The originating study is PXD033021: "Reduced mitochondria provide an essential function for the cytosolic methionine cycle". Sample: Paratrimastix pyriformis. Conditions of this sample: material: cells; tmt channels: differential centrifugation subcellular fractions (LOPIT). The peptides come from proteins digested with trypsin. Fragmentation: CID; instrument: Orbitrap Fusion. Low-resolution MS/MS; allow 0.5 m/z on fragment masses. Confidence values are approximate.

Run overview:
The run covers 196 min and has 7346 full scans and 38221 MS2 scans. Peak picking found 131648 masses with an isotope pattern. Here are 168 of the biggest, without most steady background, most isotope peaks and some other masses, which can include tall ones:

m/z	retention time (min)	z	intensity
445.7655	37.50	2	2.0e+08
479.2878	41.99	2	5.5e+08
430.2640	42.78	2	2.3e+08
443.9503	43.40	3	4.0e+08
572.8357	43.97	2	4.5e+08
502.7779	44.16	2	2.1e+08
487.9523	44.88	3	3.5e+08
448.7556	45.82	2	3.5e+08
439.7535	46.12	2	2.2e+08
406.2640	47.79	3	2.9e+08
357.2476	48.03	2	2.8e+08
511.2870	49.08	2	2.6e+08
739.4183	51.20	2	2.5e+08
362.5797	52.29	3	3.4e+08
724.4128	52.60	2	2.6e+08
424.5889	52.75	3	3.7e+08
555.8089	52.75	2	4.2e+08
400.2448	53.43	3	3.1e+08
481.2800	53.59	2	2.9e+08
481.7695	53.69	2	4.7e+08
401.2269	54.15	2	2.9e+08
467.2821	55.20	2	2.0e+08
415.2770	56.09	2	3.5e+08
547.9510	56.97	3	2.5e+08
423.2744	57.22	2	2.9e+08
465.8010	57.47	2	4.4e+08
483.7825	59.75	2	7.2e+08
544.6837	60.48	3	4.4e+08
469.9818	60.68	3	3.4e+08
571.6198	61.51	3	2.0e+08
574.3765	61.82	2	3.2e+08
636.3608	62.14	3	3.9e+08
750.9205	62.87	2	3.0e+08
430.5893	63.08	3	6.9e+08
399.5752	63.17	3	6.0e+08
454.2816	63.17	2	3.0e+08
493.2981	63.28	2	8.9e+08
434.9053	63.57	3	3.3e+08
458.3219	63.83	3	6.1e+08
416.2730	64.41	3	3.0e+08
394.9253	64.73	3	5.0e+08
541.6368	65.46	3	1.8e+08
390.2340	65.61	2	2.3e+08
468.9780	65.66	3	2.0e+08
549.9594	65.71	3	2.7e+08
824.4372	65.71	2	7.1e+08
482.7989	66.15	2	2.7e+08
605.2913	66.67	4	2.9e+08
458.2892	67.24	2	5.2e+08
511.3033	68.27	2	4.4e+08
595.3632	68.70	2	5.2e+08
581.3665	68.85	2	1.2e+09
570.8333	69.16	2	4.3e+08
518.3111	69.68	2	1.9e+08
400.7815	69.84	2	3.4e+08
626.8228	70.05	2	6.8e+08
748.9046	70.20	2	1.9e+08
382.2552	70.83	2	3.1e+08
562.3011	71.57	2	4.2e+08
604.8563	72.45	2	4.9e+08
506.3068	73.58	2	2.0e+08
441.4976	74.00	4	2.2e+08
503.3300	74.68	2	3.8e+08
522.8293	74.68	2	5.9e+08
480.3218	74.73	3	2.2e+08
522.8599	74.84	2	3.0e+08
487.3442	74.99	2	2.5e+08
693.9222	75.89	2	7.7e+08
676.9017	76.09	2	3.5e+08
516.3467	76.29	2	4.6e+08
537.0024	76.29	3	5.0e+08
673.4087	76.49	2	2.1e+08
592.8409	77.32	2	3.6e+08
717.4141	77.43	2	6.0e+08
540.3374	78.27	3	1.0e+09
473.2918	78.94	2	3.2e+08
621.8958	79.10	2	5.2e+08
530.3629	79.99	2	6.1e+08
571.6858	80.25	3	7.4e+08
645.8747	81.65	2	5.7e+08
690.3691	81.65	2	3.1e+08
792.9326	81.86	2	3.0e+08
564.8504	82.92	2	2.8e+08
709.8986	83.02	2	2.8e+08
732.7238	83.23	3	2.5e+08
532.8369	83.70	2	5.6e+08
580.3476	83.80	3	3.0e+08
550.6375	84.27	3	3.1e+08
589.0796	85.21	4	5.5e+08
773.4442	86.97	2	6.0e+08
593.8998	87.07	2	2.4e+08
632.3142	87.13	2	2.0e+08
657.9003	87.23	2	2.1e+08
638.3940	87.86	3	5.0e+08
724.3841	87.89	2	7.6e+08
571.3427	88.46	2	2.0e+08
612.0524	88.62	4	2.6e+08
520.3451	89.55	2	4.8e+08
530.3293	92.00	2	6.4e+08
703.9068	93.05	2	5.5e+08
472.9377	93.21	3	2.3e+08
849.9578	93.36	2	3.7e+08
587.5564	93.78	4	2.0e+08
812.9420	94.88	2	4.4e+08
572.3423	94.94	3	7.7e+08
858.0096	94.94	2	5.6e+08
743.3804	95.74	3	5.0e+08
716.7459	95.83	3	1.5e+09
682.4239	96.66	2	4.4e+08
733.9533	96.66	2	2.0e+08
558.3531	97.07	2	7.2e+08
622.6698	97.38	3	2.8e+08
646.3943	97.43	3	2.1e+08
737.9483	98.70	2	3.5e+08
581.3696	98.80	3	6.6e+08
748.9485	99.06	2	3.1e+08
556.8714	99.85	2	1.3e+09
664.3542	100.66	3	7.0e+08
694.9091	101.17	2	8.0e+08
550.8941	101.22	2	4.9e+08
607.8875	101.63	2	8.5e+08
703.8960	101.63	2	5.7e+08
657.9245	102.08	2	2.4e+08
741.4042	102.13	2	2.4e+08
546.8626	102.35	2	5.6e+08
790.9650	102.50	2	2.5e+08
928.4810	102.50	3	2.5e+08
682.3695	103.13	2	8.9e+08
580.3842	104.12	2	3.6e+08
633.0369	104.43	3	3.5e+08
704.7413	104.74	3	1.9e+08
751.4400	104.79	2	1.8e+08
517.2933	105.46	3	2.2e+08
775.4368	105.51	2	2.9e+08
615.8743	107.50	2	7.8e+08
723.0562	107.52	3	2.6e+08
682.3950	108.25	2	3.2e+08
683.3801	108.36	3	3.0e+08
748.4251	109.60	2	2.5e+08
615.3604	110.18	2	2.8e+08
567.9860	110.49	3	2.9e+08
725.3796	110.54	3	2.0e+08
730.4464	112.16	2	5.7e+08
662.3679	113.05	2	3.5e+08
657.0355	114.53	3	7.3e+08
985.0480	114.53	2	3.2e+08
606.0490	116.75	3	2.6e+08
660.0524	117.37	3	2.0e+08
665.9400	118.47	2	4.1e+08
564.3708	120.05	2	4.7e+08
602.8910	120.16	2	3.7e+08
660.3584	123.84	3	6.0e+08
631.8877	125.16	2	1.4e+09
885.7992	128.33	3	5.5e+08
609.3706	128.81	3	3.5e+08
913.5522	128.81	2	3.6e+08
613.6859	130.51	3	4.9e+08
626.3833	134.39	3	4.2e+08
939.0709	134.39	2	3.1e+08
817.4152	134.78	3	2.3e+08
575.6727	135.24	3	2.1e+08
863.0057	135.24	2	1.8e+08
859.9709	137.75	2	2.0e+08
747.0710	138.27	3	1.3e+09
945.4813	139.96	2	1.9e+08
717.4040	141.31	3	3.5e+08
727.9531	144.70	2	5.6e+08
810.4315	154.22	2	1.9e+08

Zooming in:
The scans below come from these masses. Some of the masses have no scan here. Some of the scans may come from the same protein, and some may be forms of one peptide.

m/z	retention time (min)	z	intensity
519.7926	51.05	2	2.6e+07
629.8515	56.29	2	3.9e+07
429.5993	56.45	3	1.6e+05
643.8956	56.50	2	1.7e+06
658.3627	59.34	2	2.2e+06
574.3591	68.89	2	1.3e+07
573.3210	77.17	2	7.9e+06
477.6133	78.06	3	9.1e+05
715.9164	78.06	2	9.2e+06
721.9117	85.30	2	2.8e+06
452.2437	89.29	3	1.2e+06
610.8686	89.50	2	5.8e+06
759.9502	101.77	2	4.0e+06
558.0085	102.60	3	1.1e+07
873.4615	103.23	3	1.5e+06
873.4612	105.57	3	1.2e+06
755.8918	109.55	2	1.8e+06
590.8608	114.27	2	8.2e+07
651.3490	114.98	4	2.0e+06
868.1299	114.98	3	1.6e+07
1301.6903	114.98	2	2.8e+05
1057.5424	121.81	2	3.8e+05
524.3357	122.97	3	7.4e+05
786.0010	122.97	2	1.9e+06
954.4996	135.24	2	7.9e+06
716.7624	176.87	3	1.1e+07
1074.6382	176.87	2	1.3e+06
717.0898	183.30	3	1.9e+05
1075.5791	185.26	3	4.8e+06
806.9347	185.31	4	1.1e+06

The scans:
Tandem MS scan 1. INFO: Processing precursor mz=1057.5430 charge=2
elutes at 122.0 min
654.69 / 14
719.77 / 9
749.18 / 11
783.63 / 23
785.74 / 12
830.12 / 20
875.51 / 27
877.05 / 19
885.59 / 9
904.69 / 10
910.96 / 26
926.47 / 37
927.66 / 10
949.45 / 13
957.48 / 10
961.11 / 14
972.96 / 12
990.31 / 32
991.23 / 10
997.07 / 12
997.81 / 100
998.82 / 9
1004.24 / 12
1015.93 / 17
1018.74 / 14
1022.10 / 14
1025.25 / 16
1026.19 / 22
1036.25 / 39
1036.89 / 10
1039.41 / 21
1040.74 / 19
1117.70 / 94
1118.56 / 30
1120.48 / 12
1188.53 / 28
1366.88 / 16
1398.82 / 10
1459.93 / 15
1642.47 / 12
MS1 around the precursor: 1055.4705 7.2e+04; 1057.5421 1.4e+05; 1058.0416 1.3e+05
Annotation: b8 at 997.81 | y14 at 1117.70 | b7 at 926.47 | y14+i at 1118.56 | y15 at 1188.53 | y18 at 1459.93 | y12 at 949.45 | b7+i at 927.66 | b8+i at 998.82
Top candidate: [+229.1629]-QLALEAAAPAAEGGAGAAASGM
Confidence: uncertain, 60%

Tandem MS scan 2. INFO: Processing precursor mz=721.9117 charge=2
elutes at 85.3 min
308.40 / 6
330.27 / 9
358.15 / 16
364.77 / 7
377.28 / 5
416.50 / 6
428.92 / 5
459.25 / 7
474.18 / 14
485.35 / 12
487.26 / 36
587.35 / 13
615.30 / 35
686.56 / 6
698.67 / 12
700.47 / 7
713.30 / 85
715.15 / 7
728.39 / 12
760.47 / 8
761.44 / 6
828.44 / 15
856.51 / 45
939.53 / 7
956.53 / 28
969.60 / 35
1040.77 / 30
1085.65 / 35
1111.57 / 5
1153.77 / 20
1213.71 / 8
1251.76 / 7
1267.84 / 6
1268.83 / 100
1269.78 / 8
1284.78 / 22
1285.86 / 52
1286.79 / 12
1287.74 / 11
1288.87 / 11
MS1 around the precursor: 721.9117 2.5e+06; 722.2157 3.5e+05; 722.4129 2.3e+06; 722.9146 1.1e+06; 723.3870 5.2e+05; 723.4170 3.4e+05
Annotation: b9 at 1268.83 | precursor-H2O²⁺ at 713.30 | b5 at 856.51 | b2 at 487.26 | b3 at 615.30 | y9 at 1085.65 | b6 at 969.60 | b7 at 1040.77 | y8 at 956.53 | b8 at 1153.77 | b1 at 358.15 | y7 at 828.44 | y4 at 474.18 | y5 or a3 at 587.35 | b4 at 728.39 | a1 at 330.27 | b9+i at 1269.78 | b9-NH3 at 1251.76 | y8-NH3 at 939.53 | a4 at 700.47 | a2 at 459.25
Top candidate: [+229.1629]-QEQLQLAIDR
Confidence: secure, 99%

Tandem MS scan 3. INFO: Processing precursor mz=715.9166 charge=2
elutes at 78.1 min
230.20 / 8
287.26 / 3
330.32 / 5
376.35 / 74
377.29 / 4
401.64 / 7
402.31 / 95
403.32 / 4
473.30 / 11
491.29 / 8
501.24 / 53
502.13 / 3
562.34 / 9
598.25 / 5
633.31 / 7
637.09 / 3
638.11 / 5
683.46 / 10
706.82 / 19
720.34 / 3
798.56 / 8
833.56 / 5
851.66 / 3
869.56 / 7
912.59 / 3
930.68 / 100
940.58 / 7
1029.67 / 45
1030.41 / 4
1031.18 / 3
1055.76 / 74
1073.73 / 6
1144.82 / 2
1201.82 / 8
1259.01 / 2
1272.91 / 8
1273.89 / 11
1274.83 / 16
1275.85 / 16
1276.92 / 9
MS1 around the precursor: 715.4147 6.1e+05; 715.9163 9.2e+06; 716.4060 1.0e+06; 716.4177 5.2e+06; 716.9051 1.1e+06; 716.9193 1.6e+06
Annotation: y7 at 930.68 | b2 at 402.31 | y1 at 376.35 | b9 at 1055.76 | b3 at 501.24 | y8 at 1029.67 | precursor-H2O²⁺ at 706.82 | a3 or y2-H2O at 473.30 | a5 at 683.46 | y3 at 562.34 | b6 at 798.56 | y2 at 491.29 | y4 at 633.31 | b7 at 869.56 | b8 at 940.58 | b4 at 598.25 | y6 at 833.56 | b2+i at 403.32 | y1+i at 377.29 | b3+i at 502.13 | y5 at 720.34 | b7-H2O at 851.66 | b1 at 287.26 | y9 at 1144.82
Top candidate: [+229.1629]-GDVPLSAADK[+229.1629]
Confidence: secure, 99%

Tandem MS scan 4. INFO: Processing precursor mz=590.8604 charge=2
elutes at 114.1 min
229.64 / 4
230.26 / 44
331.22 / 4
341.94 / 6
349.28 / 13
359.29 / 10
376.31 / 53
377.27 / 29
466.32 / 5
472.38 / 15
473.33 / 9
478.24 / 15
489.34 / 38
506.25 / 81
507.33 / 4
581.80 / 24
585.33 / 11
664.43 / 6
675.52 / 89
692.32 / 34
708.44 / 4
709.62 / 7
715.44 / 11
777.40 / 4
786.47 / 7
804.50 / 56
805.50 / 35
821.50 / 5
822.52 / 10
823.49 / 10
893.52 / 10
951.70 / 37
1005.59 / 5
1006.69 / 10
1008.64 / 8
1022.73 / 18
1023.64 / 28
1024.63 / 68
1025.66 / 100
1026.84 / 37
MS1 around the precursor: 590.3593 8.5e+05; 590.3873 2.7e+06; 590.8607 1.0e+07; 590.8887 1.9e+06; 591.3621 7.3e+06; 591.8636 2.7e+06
Annotation: none
Top candidate: unknown

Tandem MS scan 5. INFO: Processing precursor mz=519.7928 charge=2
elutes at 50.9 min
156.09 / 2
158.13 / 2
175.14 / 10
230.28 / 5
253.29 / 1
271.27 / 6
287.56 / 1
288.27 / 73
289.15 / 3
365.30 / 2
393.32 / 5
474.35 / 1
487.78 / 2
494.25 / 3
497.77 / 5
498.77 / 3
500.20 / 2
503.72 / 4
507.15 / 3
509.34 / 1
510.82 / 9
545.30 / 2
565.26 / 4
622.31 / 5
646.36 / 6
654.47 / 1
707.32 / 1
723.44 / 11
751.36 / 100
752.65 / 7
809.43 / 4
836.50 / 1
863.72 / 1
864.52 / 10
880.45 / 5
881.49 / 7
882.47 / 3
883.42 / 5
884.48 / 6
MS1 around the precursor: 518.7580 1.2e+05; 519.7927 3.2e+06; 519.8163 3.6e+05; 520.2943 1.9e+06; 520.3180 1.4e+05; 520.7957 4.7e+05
Annotation: b5 at 751.36 | y2 at 288.27 | a5 at 723.44 | y1 at 175.14 | b6 at 864.52 | precursor-H2O²⁺ at 510.82 | y6 at 646.36 | y2-NH3 at 271.27 | b4 at 622.31 | b1 at 393.32 | b3 at 565.26 | b2 at 494.25 | a1 at 365.30
Top candidate: [+229.1629]-YTAGEIR
Confidence: secure, 99%

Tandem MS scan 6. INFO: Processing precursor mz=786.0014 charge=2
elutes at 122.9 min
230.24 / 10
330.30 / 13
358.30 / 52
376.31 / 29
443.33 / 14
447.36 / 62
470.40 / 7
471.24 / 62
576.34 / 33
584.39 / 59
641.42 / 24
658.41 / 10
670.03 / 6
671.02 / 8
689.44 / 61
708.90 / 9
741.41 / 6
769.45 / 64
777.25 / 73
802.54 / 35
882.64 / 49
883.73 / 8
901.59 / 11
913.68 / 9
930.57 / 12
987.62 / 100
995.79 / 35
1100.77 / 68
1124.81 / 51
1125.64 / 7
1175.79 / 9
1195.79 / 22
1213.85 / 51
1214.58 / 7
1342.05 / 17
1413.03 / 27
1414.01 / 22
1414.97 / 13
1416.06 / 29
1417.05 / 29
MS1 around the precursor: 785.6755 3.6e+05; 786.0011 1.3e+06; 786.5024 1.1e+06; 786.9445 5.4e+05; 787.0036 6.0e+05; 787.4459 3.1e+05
Annotation: y7 at 987.62 | precursor-H2O²⁺ at 777.25 | y8 at 1100.77 | b5 at 769.45 | b2 at 471.24 | y2 at 447.36 | y4 at 689.44 | b3 at 584.39 | b1 at 358.30 | b8 at 1124.81 | y9 at 1213.85 | b6 at 882.64 | y5 at 802.54 | b7 at 995.79 | y3 at 576.34 | y1 at 376.31 | b4 at 641.42 | b9 at 1195.79 | a2 at 443.33 | a1 at 330.30 | y6 at 930.57 | y6-NH3 at 913.68 | b6+i at 883.73 | b8+i at 1125.64 | a5 at 741.41
Top candidate: [+229.1629]-QILGQILEAK[+229.1629]
Confidence: secure, 99%

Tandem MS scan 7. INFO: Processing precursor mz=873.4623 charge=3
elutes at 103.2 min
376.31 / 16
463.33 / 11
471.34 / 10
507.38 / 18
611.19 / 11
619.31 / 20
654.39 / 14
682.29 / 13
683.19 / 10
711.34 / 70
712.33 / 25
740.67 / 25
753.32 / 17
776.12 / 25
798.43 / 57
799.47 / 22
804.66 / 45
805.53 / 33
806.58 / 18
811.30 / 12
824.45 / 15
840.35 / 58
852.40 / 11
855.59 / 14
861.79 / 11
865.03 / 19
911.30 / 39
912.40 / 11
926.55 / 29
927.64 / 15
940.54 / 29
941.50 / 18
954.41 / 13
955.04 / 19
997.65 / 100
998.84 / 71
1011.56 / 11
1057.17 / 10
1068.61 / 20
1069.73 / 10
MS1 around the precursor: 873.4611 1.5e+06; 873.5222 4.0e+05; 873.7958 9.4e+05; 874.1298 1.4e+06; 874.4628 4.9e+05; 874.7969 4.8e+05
Annotation: b8 at 997.65 | b8+i at 998.84 | y4 at 711.34 | b17²⁺ at 840.35 | y5 at 798.43 | b16²⁺ at 804.66 | b19²⁺ at 911.30 | y7 at 940.54 | b7 at 926.55 | b15²⁺ at 776.12 | y4+i at 712.33 | b14²⁺ at 740.67 | y5+i at 799.47 | y9 at 1068.61 | y2 at 507.38 | y7+i at 941.50 | y1 at 376.31 | b7+i at 927.64 | y3 at 654.39 | b6 at 855.59 | b20²⁺ at 954.41 | y16²⁺ at 811.30 | y8 at 1011.56 | y9+i at 1069.73 | b2 at 471.34
Top candidate: [+229.1629]-QLALEAAAPAAEGGAGAAASGM[+15.9949]MK[+229.1629]
Confidence: favoured, 80%
Alternatives: [+229.1629]-QLALEAAAPAAEGGAGAAASGMM[+15.9949]K[+229.1629], outside chance, 20%
The peaks do not settle the modification site.

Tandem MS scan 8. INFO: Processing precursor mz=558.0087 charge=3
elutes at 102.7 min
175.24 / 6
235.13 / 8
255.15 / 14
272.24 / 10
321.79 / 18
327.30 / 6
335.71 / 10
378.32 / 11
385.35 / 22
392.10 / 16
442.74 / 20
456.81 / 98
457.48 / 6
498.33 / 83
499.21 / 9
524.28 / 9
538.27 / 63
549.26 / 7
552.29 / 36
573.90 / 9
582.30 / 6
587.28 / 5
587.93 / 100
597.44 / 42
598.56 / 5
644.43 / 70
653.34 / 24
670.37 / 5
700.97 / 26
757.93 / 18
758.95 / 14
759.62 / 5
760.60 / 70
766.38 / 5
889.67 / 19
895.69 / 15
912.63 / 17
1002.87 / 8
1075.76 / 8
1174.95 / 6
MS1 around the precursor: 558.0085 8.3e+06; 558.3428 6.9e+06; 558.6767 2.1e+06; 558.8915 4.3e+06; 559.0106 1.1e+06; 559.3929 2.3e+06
Annotation: b8²⁺ at 587.93 | b6²⁺ at 456.81 | y4 at 498.33 | y6 at 760.60 | b7²⁺ at 538.27 | y5 at 597.44 | precursor-H2O³⁺ at 552.29 | b10²⁺ at 700.97 | y3 at 385.35 | y7 at 889.67 | b6 at 912.63 | y2-NH3 at 255.15 | b4²⁺ at 335.71 | y2 at 272.24 | y4+i at 499.21 | b7 at 1075.76 | y8 at 1002.87 | b3-NH3 at 582.30 | a2 at 457.48 | y1 at 175.24 | y5+i at 598.56 | b4 at 670.37
Top candidate: [+229.1629]-RVNALEYVIIPR
Confidence: secure, 99%

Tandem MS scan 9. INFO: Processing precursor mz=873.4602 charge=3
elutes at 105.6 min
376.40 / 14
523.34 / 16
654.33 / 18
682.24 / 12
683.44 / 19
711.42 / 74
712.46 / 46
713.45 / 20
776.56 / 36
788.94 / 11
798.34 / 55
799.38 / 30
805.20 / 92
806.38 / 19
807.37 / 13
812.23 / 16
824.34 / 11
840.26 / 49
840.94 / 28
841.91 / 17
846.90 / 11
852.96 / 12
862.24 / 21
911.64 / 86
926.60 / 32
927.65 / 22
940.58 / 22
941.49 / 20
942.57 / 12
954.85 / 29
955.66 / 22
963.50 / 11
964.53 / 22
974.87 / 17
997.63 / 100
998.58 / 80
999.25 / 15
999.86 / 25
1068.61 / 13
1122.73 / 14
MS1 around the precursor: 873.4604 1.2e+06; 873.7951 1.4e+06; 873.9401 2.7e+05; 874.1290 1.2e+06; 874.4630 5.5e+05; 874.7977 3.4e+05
Annotation: b8 at 997.63 | b8+i at 998.58 | y4 at 711.42 | y5 at 798.34 | b17²⁺ at 840.26 | b7 at 926.60 | y5+i at 799.38 | b20²⁺ at 954.85 | b7+i at 927.65 | y7 at 940.58 | y3 at 654.33 | y2 at 523.34 | y1 at 376.40 | y9 at 1068.61 | y17²⁺ at 846.90
Top candidate: [+229.1629]-QLALEAAAPAAEGGAGAAASGMM[+15.9949]K[+229.1629]
Confidence: favoured, 80%
Alternatives: [+229.1629]-QLALEAAAPAAEGGAGAAASGM[+15.9949]MK[+229.1629], outside chance, 5%
The peaks do not settle the modification site.

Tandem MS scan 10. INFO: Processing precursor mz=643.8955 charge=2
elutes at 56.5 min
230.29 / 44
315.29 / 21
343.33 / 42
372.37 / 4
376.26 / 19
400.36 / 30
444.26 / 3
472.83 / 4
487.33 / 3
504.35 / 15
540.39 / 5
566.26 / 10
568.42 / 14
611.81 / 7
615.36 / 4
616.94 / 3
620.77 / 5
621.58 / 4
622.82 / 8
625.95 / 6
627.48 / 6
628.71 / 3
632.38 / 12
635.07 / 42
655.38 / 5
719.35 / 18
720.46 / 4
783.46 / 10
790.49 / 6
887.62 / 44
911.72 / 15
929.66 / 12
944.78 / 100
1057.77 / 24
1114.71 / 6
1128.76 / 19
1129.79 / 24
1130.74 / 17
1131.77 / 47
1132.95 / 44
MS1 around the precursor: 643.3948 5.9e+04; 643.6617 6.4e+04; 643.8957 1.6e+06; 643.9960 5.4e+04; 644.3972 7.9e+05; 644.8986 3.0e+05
Annotation: y7 at 944.78 | y6 at 887.62 | precursor-H2O²⁺ at 635.07 | b1 at 343.33 | b2 at 400.36 | a1 at 315.29 | y1 at 376.26 | y4 at 719.35 | y2 at 504.35 | b7 at 911.72 | b4 at 568.42 | y3 at 632.38 | b6 at 783.46 | a5 at 627.48 | y5 at 790.49 | a4 at 540.39 | b5 at 655.38 | y7²⁺ at 472.83 | y3-NH3 at 615.36 | a2 at 372.37 | y4+i at 720.46 | y2-NH3 at 487.33 | y6²⁺ at 444.26
Top candidate: [+229.1629]-LGPASQQK[+229.1629]
Confidence: secure, 99%

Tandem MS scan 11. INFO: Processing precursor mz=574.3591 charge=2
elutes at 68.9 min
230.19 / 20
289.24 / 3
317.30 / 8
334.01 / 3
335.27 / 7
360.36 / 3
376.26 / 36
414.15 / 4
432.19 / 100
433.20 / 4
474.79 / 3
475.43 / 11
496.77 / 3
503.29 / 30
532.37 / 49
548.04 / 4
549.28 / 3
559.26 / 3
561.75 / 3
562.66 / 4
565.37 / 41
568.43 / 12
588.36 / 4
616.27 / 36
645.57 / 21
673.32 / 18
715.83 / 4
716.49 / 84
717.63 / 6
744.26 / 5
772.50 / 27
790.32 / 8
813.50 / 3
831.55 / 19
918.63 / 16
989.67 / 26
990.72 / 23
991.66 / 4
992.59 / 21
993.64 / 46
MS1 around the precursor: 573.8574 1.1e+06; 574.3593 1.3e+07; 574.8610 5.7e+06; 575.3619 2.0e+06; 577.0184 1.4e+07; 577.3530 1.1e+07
Annotation: b2 at 432.19 | y5 at 716.49 | y3 at 532.37 | precursor-H2O²⁺ at 565.37 | b4 at 616.27 | y1 at 376.26 | b3 at 503.29 | b6 at 772.50 | y4 at 645.57 | y6 at 831.55 | b5 at 673.32 | y2 at 475.43 | b1 at 317.30 | y5+i at 717.63 | a4 at 588.36 | b2-H2O at 414.15 | b2+i at 433.20 | a1 at 289.24 | y6-H2O at 813.50
Top candidate: [+229.1629]-SDALGVK[+229.1629]
Confidence: secure, 99%

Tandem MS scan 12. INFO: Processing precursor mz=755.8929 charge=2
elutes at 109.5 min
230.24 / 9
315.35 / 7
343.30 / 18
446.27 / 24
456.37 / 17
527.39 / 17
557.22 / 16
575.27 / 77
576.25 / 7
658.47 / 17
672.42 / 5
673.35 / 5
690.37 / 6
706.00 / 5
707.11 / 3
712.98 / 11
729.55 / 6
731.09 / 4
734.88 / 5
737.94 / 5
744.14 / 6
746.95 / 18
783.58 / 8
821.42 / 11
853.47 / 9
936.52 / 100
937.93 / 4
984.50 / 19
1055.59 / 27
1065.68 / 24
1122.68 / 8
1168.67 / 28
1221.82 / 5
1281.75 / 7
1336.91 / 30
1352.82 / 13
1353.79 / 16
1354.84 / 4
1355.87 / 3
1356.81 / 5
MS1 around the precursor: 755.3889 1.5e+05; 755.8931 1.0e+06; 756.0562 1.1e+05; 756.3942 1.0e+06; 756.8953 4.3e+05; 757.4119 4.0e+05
Annotation: b6 at 936.52 | y5 at 575.27 | b10 at 1336.91 | y10 at 1168.67 | y9 at 1055.59 | b7 at 1065.68 | y4 at 446.27 | y8 at 984.50 | precursor-H2O²⁺ at 746.95 | b1 at 343.30 | b2 at 456.37 | b3 at 527.39 | b4 at 658.47 | y5-H2O at 557.22 | b5 at 821.42 | y7 at 853.47 | b8 at 1122.68 | y5+i at 576.25 | a1 at 315.35 | y6 at 690.37 | b9 at 1221.82 | y6-NH3 at 673.35 | y6-H2O at 672.42
Top candidate: [+229.1629]-LLAMYDEGVDR
Confidence: secure, 99%

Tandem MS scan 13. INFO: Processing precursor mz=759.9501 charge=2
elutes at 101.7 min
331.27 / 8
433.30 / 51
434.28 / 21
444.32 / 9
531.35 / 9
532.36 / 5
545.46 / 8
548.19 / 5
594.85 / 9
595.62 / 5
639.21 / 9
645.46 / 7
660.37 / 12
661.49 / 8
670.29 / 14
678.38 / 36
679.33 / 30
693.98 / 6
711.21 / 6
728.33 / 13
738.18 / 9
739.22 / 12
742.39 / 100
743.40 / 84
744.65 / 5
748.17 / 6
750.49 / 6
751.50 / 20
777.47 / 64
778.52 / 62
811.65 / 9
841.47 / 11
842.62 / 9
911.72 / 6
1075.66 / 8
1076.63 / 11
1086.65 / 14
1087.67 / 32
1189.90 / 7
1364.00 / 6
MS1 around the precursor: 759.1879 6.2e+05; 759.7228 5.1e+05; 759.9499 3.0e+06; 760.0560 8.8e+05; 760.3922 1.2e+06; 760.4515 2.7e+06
Annotation: y5 at 742.39 | b5 at 777.47 | y2 at 433.30 | b4 at 678.38 | y2+i at 434.28 | b8 at 1086.65 | b4-H2O at 660.37 | y6 at 841.47 | b2 at 444.32 | b3 at 531.35 | y9²⁺ at 594.85 | b1 at 331.27 | y8 at 1075.66 | y4 at 645.46 | y3 at 548.19
Top candidate: [+229.1629]-TISFVPPDGK[+229.1629]
Confidence: secure, 99%

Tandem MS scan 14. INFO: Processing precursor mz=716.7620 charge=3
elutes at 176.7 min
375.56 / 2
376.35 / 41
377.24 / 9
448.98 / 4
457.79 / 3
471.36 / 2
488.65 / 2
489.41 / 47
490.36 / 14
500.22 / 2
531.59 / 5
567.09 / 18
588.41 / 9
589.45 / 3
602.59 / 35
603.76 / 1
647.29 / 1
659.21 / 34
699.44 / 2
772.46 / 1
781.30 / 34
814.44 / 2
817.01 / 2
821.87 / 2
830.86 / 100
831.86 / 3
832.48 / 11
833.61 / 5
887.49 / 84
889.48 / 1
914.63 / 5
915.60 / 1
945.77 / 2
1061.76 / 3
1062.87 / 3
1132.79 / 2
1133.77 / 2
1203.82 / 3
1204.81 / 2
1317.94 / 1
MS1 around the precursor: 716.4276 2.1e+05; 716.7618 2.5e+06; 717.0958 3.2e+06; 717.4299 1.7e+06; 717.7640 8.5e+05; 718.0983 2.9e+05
Annotation: b14²⁺ at 830.86 | b15²⁺ at 887.49 | y2 at 489.41 | y1 at 376.35 | b10²⁺ at 602.59 | b13²⁺ at 781.30 | b11²⁺ at 659.21 | b9²⁺ at 567.09 | y2+i at 490.36 | y5 at 832.48 | y1+i at 377.24 | y3 at 588.41 | y5+i at 833.61 | b8²⁺ at 531.59 | b7 at 914.63 | b8 at 1061.76 | y3+i at 589.45 | b10 at 1203.82 | b10+i at 1204.81 | b9 at 1132.79 | y6 at 945.77 | b9+i at 1133.77 | b7+i at 915.60
Top candidate: [+229.1629]-LASLQTAFAALDEVIK[+229.1629]
Confidence: secure, 99%

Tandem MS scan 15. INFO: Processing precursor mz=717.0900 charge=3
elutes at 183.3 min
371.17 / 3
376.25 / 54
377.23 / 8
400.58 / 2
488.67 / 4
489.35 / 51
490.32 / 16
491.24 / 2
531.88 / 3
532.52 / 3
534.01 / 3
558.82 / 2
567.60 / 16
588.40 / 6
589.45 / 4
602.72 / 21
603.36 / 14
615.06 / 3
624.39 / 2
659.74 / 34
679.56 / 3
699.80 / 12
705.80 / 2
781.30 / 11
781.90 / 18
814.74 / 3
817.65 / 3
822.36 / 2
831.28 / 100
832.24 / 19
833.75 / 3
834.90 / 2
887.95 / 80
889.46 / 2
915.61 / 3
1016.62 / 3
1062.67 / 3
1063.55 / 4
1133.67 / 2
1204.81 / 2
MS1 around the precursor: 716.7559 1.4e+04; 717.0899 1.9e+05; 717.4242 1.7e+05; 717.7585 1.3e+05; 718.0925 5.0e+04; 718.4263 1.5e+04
Against scan 14, the neutral mass is about 0.98 Da heavier. The peaks in common include scan 14's b8²⁺, b10²⁺, b14²⁺, b15²⁺, y1, y2 and y3.
Annotation: b14²⁺ at 831.28 | b15²⁺ at 887.95 | y1 at 376.25 | y2 at 489.35 | b11²⁺ at 659.74 | b10²⁺ at 602.72 | b13²⁺ at 781.90 | b9²⁺ at 567.60 | y2+i at 490.32 | y1+i at 377.23 | y3 at 588.40 | b8²⁺ at 531.88 | b7 at 915.61 | y7 at 1016.62 | b8 at 1062.67 | b9 at 1133.67
Top candidate: [+229.1629]-LASLQ[+0.9840]TAFAALDEVIK[+229.1629]
Confidence: favoured, 80%

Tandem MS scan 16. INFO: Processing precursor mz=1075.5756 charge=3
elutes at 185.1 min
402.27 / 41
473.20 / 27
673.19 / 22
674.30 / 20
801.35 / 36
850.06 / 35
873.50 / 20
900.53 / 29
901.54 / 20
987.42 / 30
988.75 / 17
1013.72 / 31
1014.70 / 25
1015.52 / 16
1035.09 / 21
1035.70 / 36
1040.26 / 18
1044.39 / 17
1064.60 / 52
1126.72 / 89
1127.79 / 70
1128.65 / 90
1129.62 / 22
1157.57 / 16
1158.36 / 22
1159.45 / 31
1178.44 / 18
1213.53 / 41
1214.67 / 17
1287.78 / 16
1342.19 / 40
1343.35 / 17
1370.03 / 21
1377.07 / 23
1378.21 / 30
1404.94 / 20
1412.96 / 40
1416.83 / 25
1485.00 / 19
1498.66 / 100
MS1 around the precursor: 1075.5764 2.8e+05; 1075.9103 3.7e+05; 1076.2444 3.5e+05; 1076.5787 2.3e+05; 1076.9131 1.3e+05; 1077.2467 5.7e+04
Annotation: b9 at 1126.72 | b9+i at 1127.79 | y4 at 402.27 | y8 or b6 at 801.35 | b8 at 1013.72 | b7 at 900.53 | y5 at 473.20 | b8+i at 1014.70 | b24²⁺ at 1377.07 | y7 or b4 at 673.19 | b7+i at 901.54 | y12 at 1157.57
Top candidate: [+229.1629]-SENIAGVLLPVFEVLQEGNNAQEAAGLGR
Confidence: probable, 90%

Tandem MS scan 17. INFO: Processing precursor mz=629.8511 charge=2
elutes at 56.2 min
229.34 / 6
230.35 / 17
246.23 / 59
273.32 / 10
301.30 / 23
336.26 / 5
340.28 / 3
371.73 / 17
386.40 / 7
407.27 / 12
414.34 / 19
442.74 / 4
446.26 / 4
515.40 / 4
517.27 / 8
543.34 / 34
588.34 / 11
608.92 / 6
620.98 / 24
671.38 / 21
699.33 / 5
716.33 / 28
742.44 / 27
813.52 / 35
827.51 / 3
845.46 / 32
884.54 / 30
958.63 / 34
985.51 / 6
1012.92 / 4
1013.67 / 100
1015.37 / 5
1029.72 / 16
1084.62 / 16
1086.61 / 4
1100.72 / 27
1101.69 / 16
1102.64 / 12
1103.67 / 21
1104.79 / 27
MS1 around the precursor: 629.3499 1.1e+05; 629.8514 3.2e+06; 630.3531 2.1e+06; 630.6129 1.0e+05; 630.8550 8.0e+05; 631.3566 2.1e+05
Annotation: b8 at 1013.67 | y2 at 246.23 | b6 at 813.52 | b3 at 543.34 | y9 at 958.63 | y8 at 845.46 | b7 at 884.54 | y7 at 716.33 | b5 at 742.44 | precursor-H2O²⁺ at 620.98 | b1 at 301.30 | b4 at 671.38 | b2 at 414.34 | b9 at 1084.62 | y6 at 588.34 | a1 at 273.32 | y5 at 517.27 | a2 at 386.40 | a8 at 985.51 | y7-NH3 at 699.33 | a3 at 515.40 | y4 at 446.26 | y8-H2O at 827.51
Top candidate: [+229.1629]-AIEQAAAEAR
Confidence: secure, 99%

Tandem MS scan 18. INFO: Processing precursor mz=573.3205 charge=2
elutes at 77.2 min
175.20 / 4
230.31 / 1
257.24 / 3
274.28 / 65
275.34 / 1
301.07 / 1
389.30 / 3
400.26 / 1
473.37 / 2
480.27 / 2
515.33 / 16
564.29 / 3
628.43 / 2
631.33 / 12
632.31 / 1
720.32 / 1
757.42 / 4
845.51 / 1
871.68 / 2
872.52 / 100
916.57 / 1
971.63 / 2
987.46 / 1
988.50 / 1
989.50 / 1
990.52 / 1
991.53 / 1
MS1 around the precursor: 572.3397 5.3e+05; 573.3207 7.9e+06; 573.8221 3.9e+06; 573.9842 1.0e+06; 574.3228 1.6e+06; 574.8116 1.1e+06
Annotation: b6 at 872.52 | y2 at 274.28 | b3 at 515.33 | y5 at 631.33 | b5 at 757.42 | y1 at 175.20 | precursor-H2O²⁺ at 564.29 | y2-NH3 at 257.24 | y3 at 389.30 | b7 at 971.63 | b4 at 628.43 | y5+i at 632.31
Top candidate: [+229.1629]-AVDLEDVR
Confidence: secure, 99%

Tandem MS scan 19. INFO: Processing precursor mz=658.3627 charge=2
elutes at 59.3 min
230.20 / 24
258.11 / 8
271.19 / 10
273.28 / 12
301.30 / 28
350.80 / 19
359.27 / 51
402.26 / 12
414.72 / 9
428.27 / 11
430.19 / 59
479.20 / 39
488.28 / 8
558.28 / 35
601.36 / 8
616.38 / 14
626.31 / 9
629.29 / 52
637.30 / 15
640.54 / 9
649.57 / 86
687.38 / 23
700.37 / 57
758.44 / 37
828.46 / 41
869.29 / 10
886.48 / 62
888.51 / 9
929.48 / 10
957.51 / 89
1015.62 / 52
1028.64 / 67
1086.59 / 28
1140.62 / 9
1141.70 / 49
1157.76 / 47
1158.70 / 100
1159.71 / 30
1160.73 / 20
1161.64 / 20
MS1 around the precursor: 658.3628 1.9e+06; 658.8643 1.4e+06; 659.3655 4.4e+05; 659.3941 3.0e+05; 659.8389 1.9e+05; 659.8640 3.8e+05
Annotation: b7 at 957.51 | precursor-H2O²⁺ at 649.57 | b8 at 1028.64 | y8 at 886.48 | b2 at 430.19 | b5 at 700.37 | b4 at 629.29 | y9 at 1015.62 | y3 at 359.27 | b9 at 1141.70 | b6 at 828.46 | y7 at 758.44 | b3 at 558.28 | b1 at 301.30 | y6 at 687.38 | y5 at 616.38 | a1 at 273.28 | a2 at 402.26 | a7 at 929.48 | y2-NH3 at 271.19 | y4 at 488.28 | a4 at 601.36
Top candidate: [+229.1629]-AEQAAQEALR
Confidence: secure, 99%

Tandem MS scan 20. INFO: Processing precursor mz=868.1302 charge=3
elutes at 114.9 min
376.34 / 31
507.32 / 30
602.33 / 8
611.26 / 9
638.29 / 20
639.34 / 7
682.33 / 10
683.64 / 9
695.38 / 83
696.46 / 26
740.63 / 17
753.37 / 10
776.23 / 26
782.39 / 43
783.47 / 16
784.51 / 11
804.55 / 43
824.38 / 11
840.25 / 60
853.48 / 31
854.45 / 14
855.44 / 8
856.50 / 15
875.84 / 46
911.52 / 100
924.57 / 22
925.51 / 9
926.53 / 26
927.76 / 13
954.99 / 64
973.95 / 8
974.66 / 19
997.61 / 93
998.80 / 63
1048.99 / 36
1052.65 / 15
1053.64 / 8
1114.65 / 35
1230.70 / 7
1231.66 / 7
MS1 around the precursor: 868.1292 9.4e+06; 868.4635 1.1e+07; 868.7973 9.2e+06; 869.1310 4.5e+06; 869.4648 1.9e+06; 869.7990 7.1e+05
Annotation: b8 at 997.61 | y4 at 695.38 | b20²⁺ at 954.99 | b8+i at 998.80 | b17²⁺ at 840.25 | b18²⁺ at 875.84 | b16²⁺ at 804.55 | y5 at 782.39 | b22²⁺ at 1048.99 | y1 at 376.34 | y6 at 853.48 | y2 at 507.32 | b15²⁺ at 776.23 | b7 at 926.53 | y4+i at 696.46 | y7 at 924.57 | y3 at 638.29 | y20²⁺ at 974.66 | b14²⁺ at 740.63 | y5+i at 783.47 | y9 at 1052.65 | y6+i at 854.45 | b12²⁺ or y13²⁺ at 683.64 | y7+i at 925.51 | y9+i at 1053.64 | y3+i at 639.34
Top candidate: [+229.1629]-QLALEAAAPAAEGGAGAAASGMMK[+229.1629]
Confidence: secure, 99%

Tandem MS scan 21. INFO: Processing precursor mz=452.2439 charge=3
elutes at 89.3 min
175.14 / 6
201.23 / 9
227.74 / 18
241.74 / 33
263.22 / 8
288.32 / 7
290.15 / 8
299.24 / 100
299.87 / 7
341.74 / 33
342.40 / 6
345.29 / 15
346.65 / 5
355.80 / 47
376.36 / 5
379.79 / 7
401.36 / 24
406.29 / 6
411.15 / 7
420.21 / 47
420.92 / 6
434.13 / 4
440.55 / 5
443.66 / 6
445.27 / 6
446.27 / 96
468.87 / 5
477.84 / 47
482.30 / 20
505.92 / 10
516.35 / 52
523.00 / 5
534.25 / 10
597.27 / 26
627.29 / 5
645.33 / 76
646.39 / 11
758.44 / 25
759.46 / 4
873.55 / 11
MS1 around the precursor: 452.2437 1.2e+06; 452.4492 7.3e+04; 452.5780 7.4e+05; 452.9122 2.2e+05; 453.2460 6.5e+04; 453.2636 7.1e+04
Annotation: b3²⁺ at 299.24 | precursor-H2O³⁺ at 446.27 | b2²⁺ at 241.74 | b3 at 597.27 | y6 at 758.44 | b2 at 482.30 | b1 at 345.29 | y7 at 873.55 | y8²⁺ at 505.92 | y6²⁺ at 379.79 | y1 at 175.14 | y6+i at 759.46
Top candidate: [+229.1629]-DHDERAARR
Confidence: uncertain, 55%

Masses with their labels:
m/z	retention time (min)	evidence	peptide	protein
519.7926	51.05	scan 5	[+229.1629]-YTAGEIR	V-type proton ATPase subunit D 1 (A0ABQ8UDL9)
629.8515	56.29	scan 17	[+229.1629]-AIEQAAAEAR	V-type proton ATPase subunit D 1 (A0ABQ8UDL9)
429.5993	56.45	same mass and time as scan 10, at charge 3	[+229.1629]-LGPASQQK[+229.1629]	Adaptor protein complex 1 (AP-1) (A0ABQ8UMI6)
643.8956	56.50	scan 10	[+229.1629]-LGPASQQK[+229.1629]	Adaptor protein complex 1 (AP-1) (A0ABQ8UMI6)
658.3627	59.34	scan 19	[+229.1629]-AEQAAQEALR	Trichohyalin-plectin-homology domain-containing protein (A0ABQ8USV3)
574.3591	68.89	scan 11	[+229.1629]-SDALGVK[+229.1629]	V-type proton ATPase subunit D 1 (A0ABQ8UDL9)
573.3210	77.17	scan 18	[+229.1629]-AVDLEDVR	Adaptor protein complex 1 (AP-1) (A0ABQ8UMI6)
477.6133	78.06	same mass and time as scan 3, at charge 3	[+229.1629]-GDVPLSAADK[+229.1629]	Adaptor protein complex 1 (AP-1) (A0ABQ8UMI6)
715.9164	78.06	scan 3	[+229.1629]-GDVPLSAADK[+229.1629]	Adaptor protein complex 1 (AP-1) (A0ABQ8UMI6)
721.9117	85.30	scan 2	[+229.1629]-QEQLQLAIDR	Trichohyalin-plectin-homology domain-containing protein (A0ABQ8USV3)
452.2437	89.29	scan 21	[+229.1629]-DHDERAARR (uncertain)	Trichohyalin-plectin-homology domain-containing protein (A0ABQ8USV3), if the peptide is right
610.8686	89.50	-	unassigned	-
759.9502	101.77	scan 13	[+229.1629]-TISFVPPDGK[+229.1629]	Adaptor protein complex 1 (AP-1) (A0ABQ8UMI6)
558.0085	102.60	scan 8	[+229.1629]-RVNALEYVIIPR	V-type proton ATPase subunit D 1 (A0ABQ8UDL9)
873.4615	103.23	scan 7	[+229.1629]-QLALEAAAPAAEGGAGAAASGM[+15.9949]MK[+229.1629] (site uncertain)	V-type proton ATPase subunit D 1 (A0ABQ8UDL9)
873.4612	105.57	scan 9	[+229.1629]-QLALEAAAPAAEGGAGAAASGMM[+15.9949]K[+229.1629] (site uncertain)	V-type proton ATPase subunit D 1 (A0ABQ8UDL9)
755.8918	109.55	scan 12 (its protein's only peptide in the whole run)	[+229.1629]-LLAMYDEGVDR	Uncharacterized protein (A0ABQ8UIV1) (rests on one peptide)
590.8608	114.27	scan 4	unassigned	-
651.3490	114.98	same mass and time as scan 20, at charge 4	[+229.1629]-QLALEAAAPAAEGGAGAAASGMMK[+229.1629]	V-type proton ATPase subunit D 1 (A0ABQ8UDL9)
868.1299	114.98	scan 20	[+229.1629]-QLALEAAAPAAEGGAGAAASGMMK[+229.1629]	V-type proton ATPase subunit D 1 (A0ABQ8UDL9)
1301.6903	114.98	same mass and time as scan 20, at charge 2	[+229.1629]-QLALEAAAPAAEGGAGAAASGMMK[+229.1629]	V-type proton ATPase subunit D 1 (A0ABQ8UDL9)
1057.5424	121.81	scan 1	[+229.1629]-QLALEAAAPAAEGGAGAAASGM (uncertain)	V-type proton ATPase subunit D 1 (A0ABQ8UDL9), if the peptide is right
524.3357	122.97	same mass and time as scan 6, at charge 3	[+229.1629]-QILGQILEAK[+229.1629]	V-type proton ATPase subunit D 1 (A0ABQ8UDL9)
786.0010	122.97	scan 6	[+229.1629]-QILGQILEAK[+229.1629]	V-type proton ATPase subunit D 1 (A0ABQ8UDL9)
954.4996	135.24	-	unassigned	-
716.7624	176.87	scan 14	[+229.1629]-LASLQTAFAALDEVIK[+229.1629]	V-type proton ATPase subunit D 1 (A0ABQ8UDL9)
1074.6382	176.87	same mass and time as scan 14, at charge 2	[+229.1629]-LASLQTAFAALDEVIK[+229.1629]	V-type proton ATPase subunit D 1 (A0ABQ8UDL9)
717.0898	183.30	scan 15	[+229.1629]-LASLQ[+0.9840]TAFAALDEVIK[+229.1629] (uncertain)	V-type proton ATPase subunit D 1 (A0ABQ8UDL9), if the peptide is right
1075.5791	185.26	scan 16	[+229.1629]-SENIAGVLLPVFEVLQEGNNAQEAAGLGR	V-type proton ATPase subunit D 1 (A0ABQ8UDL9)
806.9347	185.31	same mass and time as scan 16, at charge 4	[+229.1629]-SENIAGVLLPVFEVLQEGNNAQEAAGLGR	V-type proton ATPase subunit D 1 (A0ABQ8UDL9)

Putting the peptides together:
- Scans 2 and 19: 2 peptides of Trichohyalin-plectin-homology domain-containing protein (PAPYR_1412, A0ABQ8USV3). These scans cover residues 182-191 and 479-488 of its 552 residues. Scan 21 may belong here too.
- Scans 3, 10, 13 and 18: 4 peptides of Adaptor protein complex 1 (AP-1) (PAPYR_3422, A0ABQ8UMI6). These scans cover residues 23-32, 139-146, 241-248 and 263-272 of its 474 residues.
- Scans 5, 6, 7, 8, 9, 11, 14, 16, 17 and 20: 8 peptides of V-type proton ATPase subunit D 1 (PAPYR_7189, A0ABQ8UDL9). These scans cover residues 24-30, 33-42, 61-67, 86-114, 136-151, 156-167 and 201-234 of its 243 residues. Scans 1 and 15 may belong here too.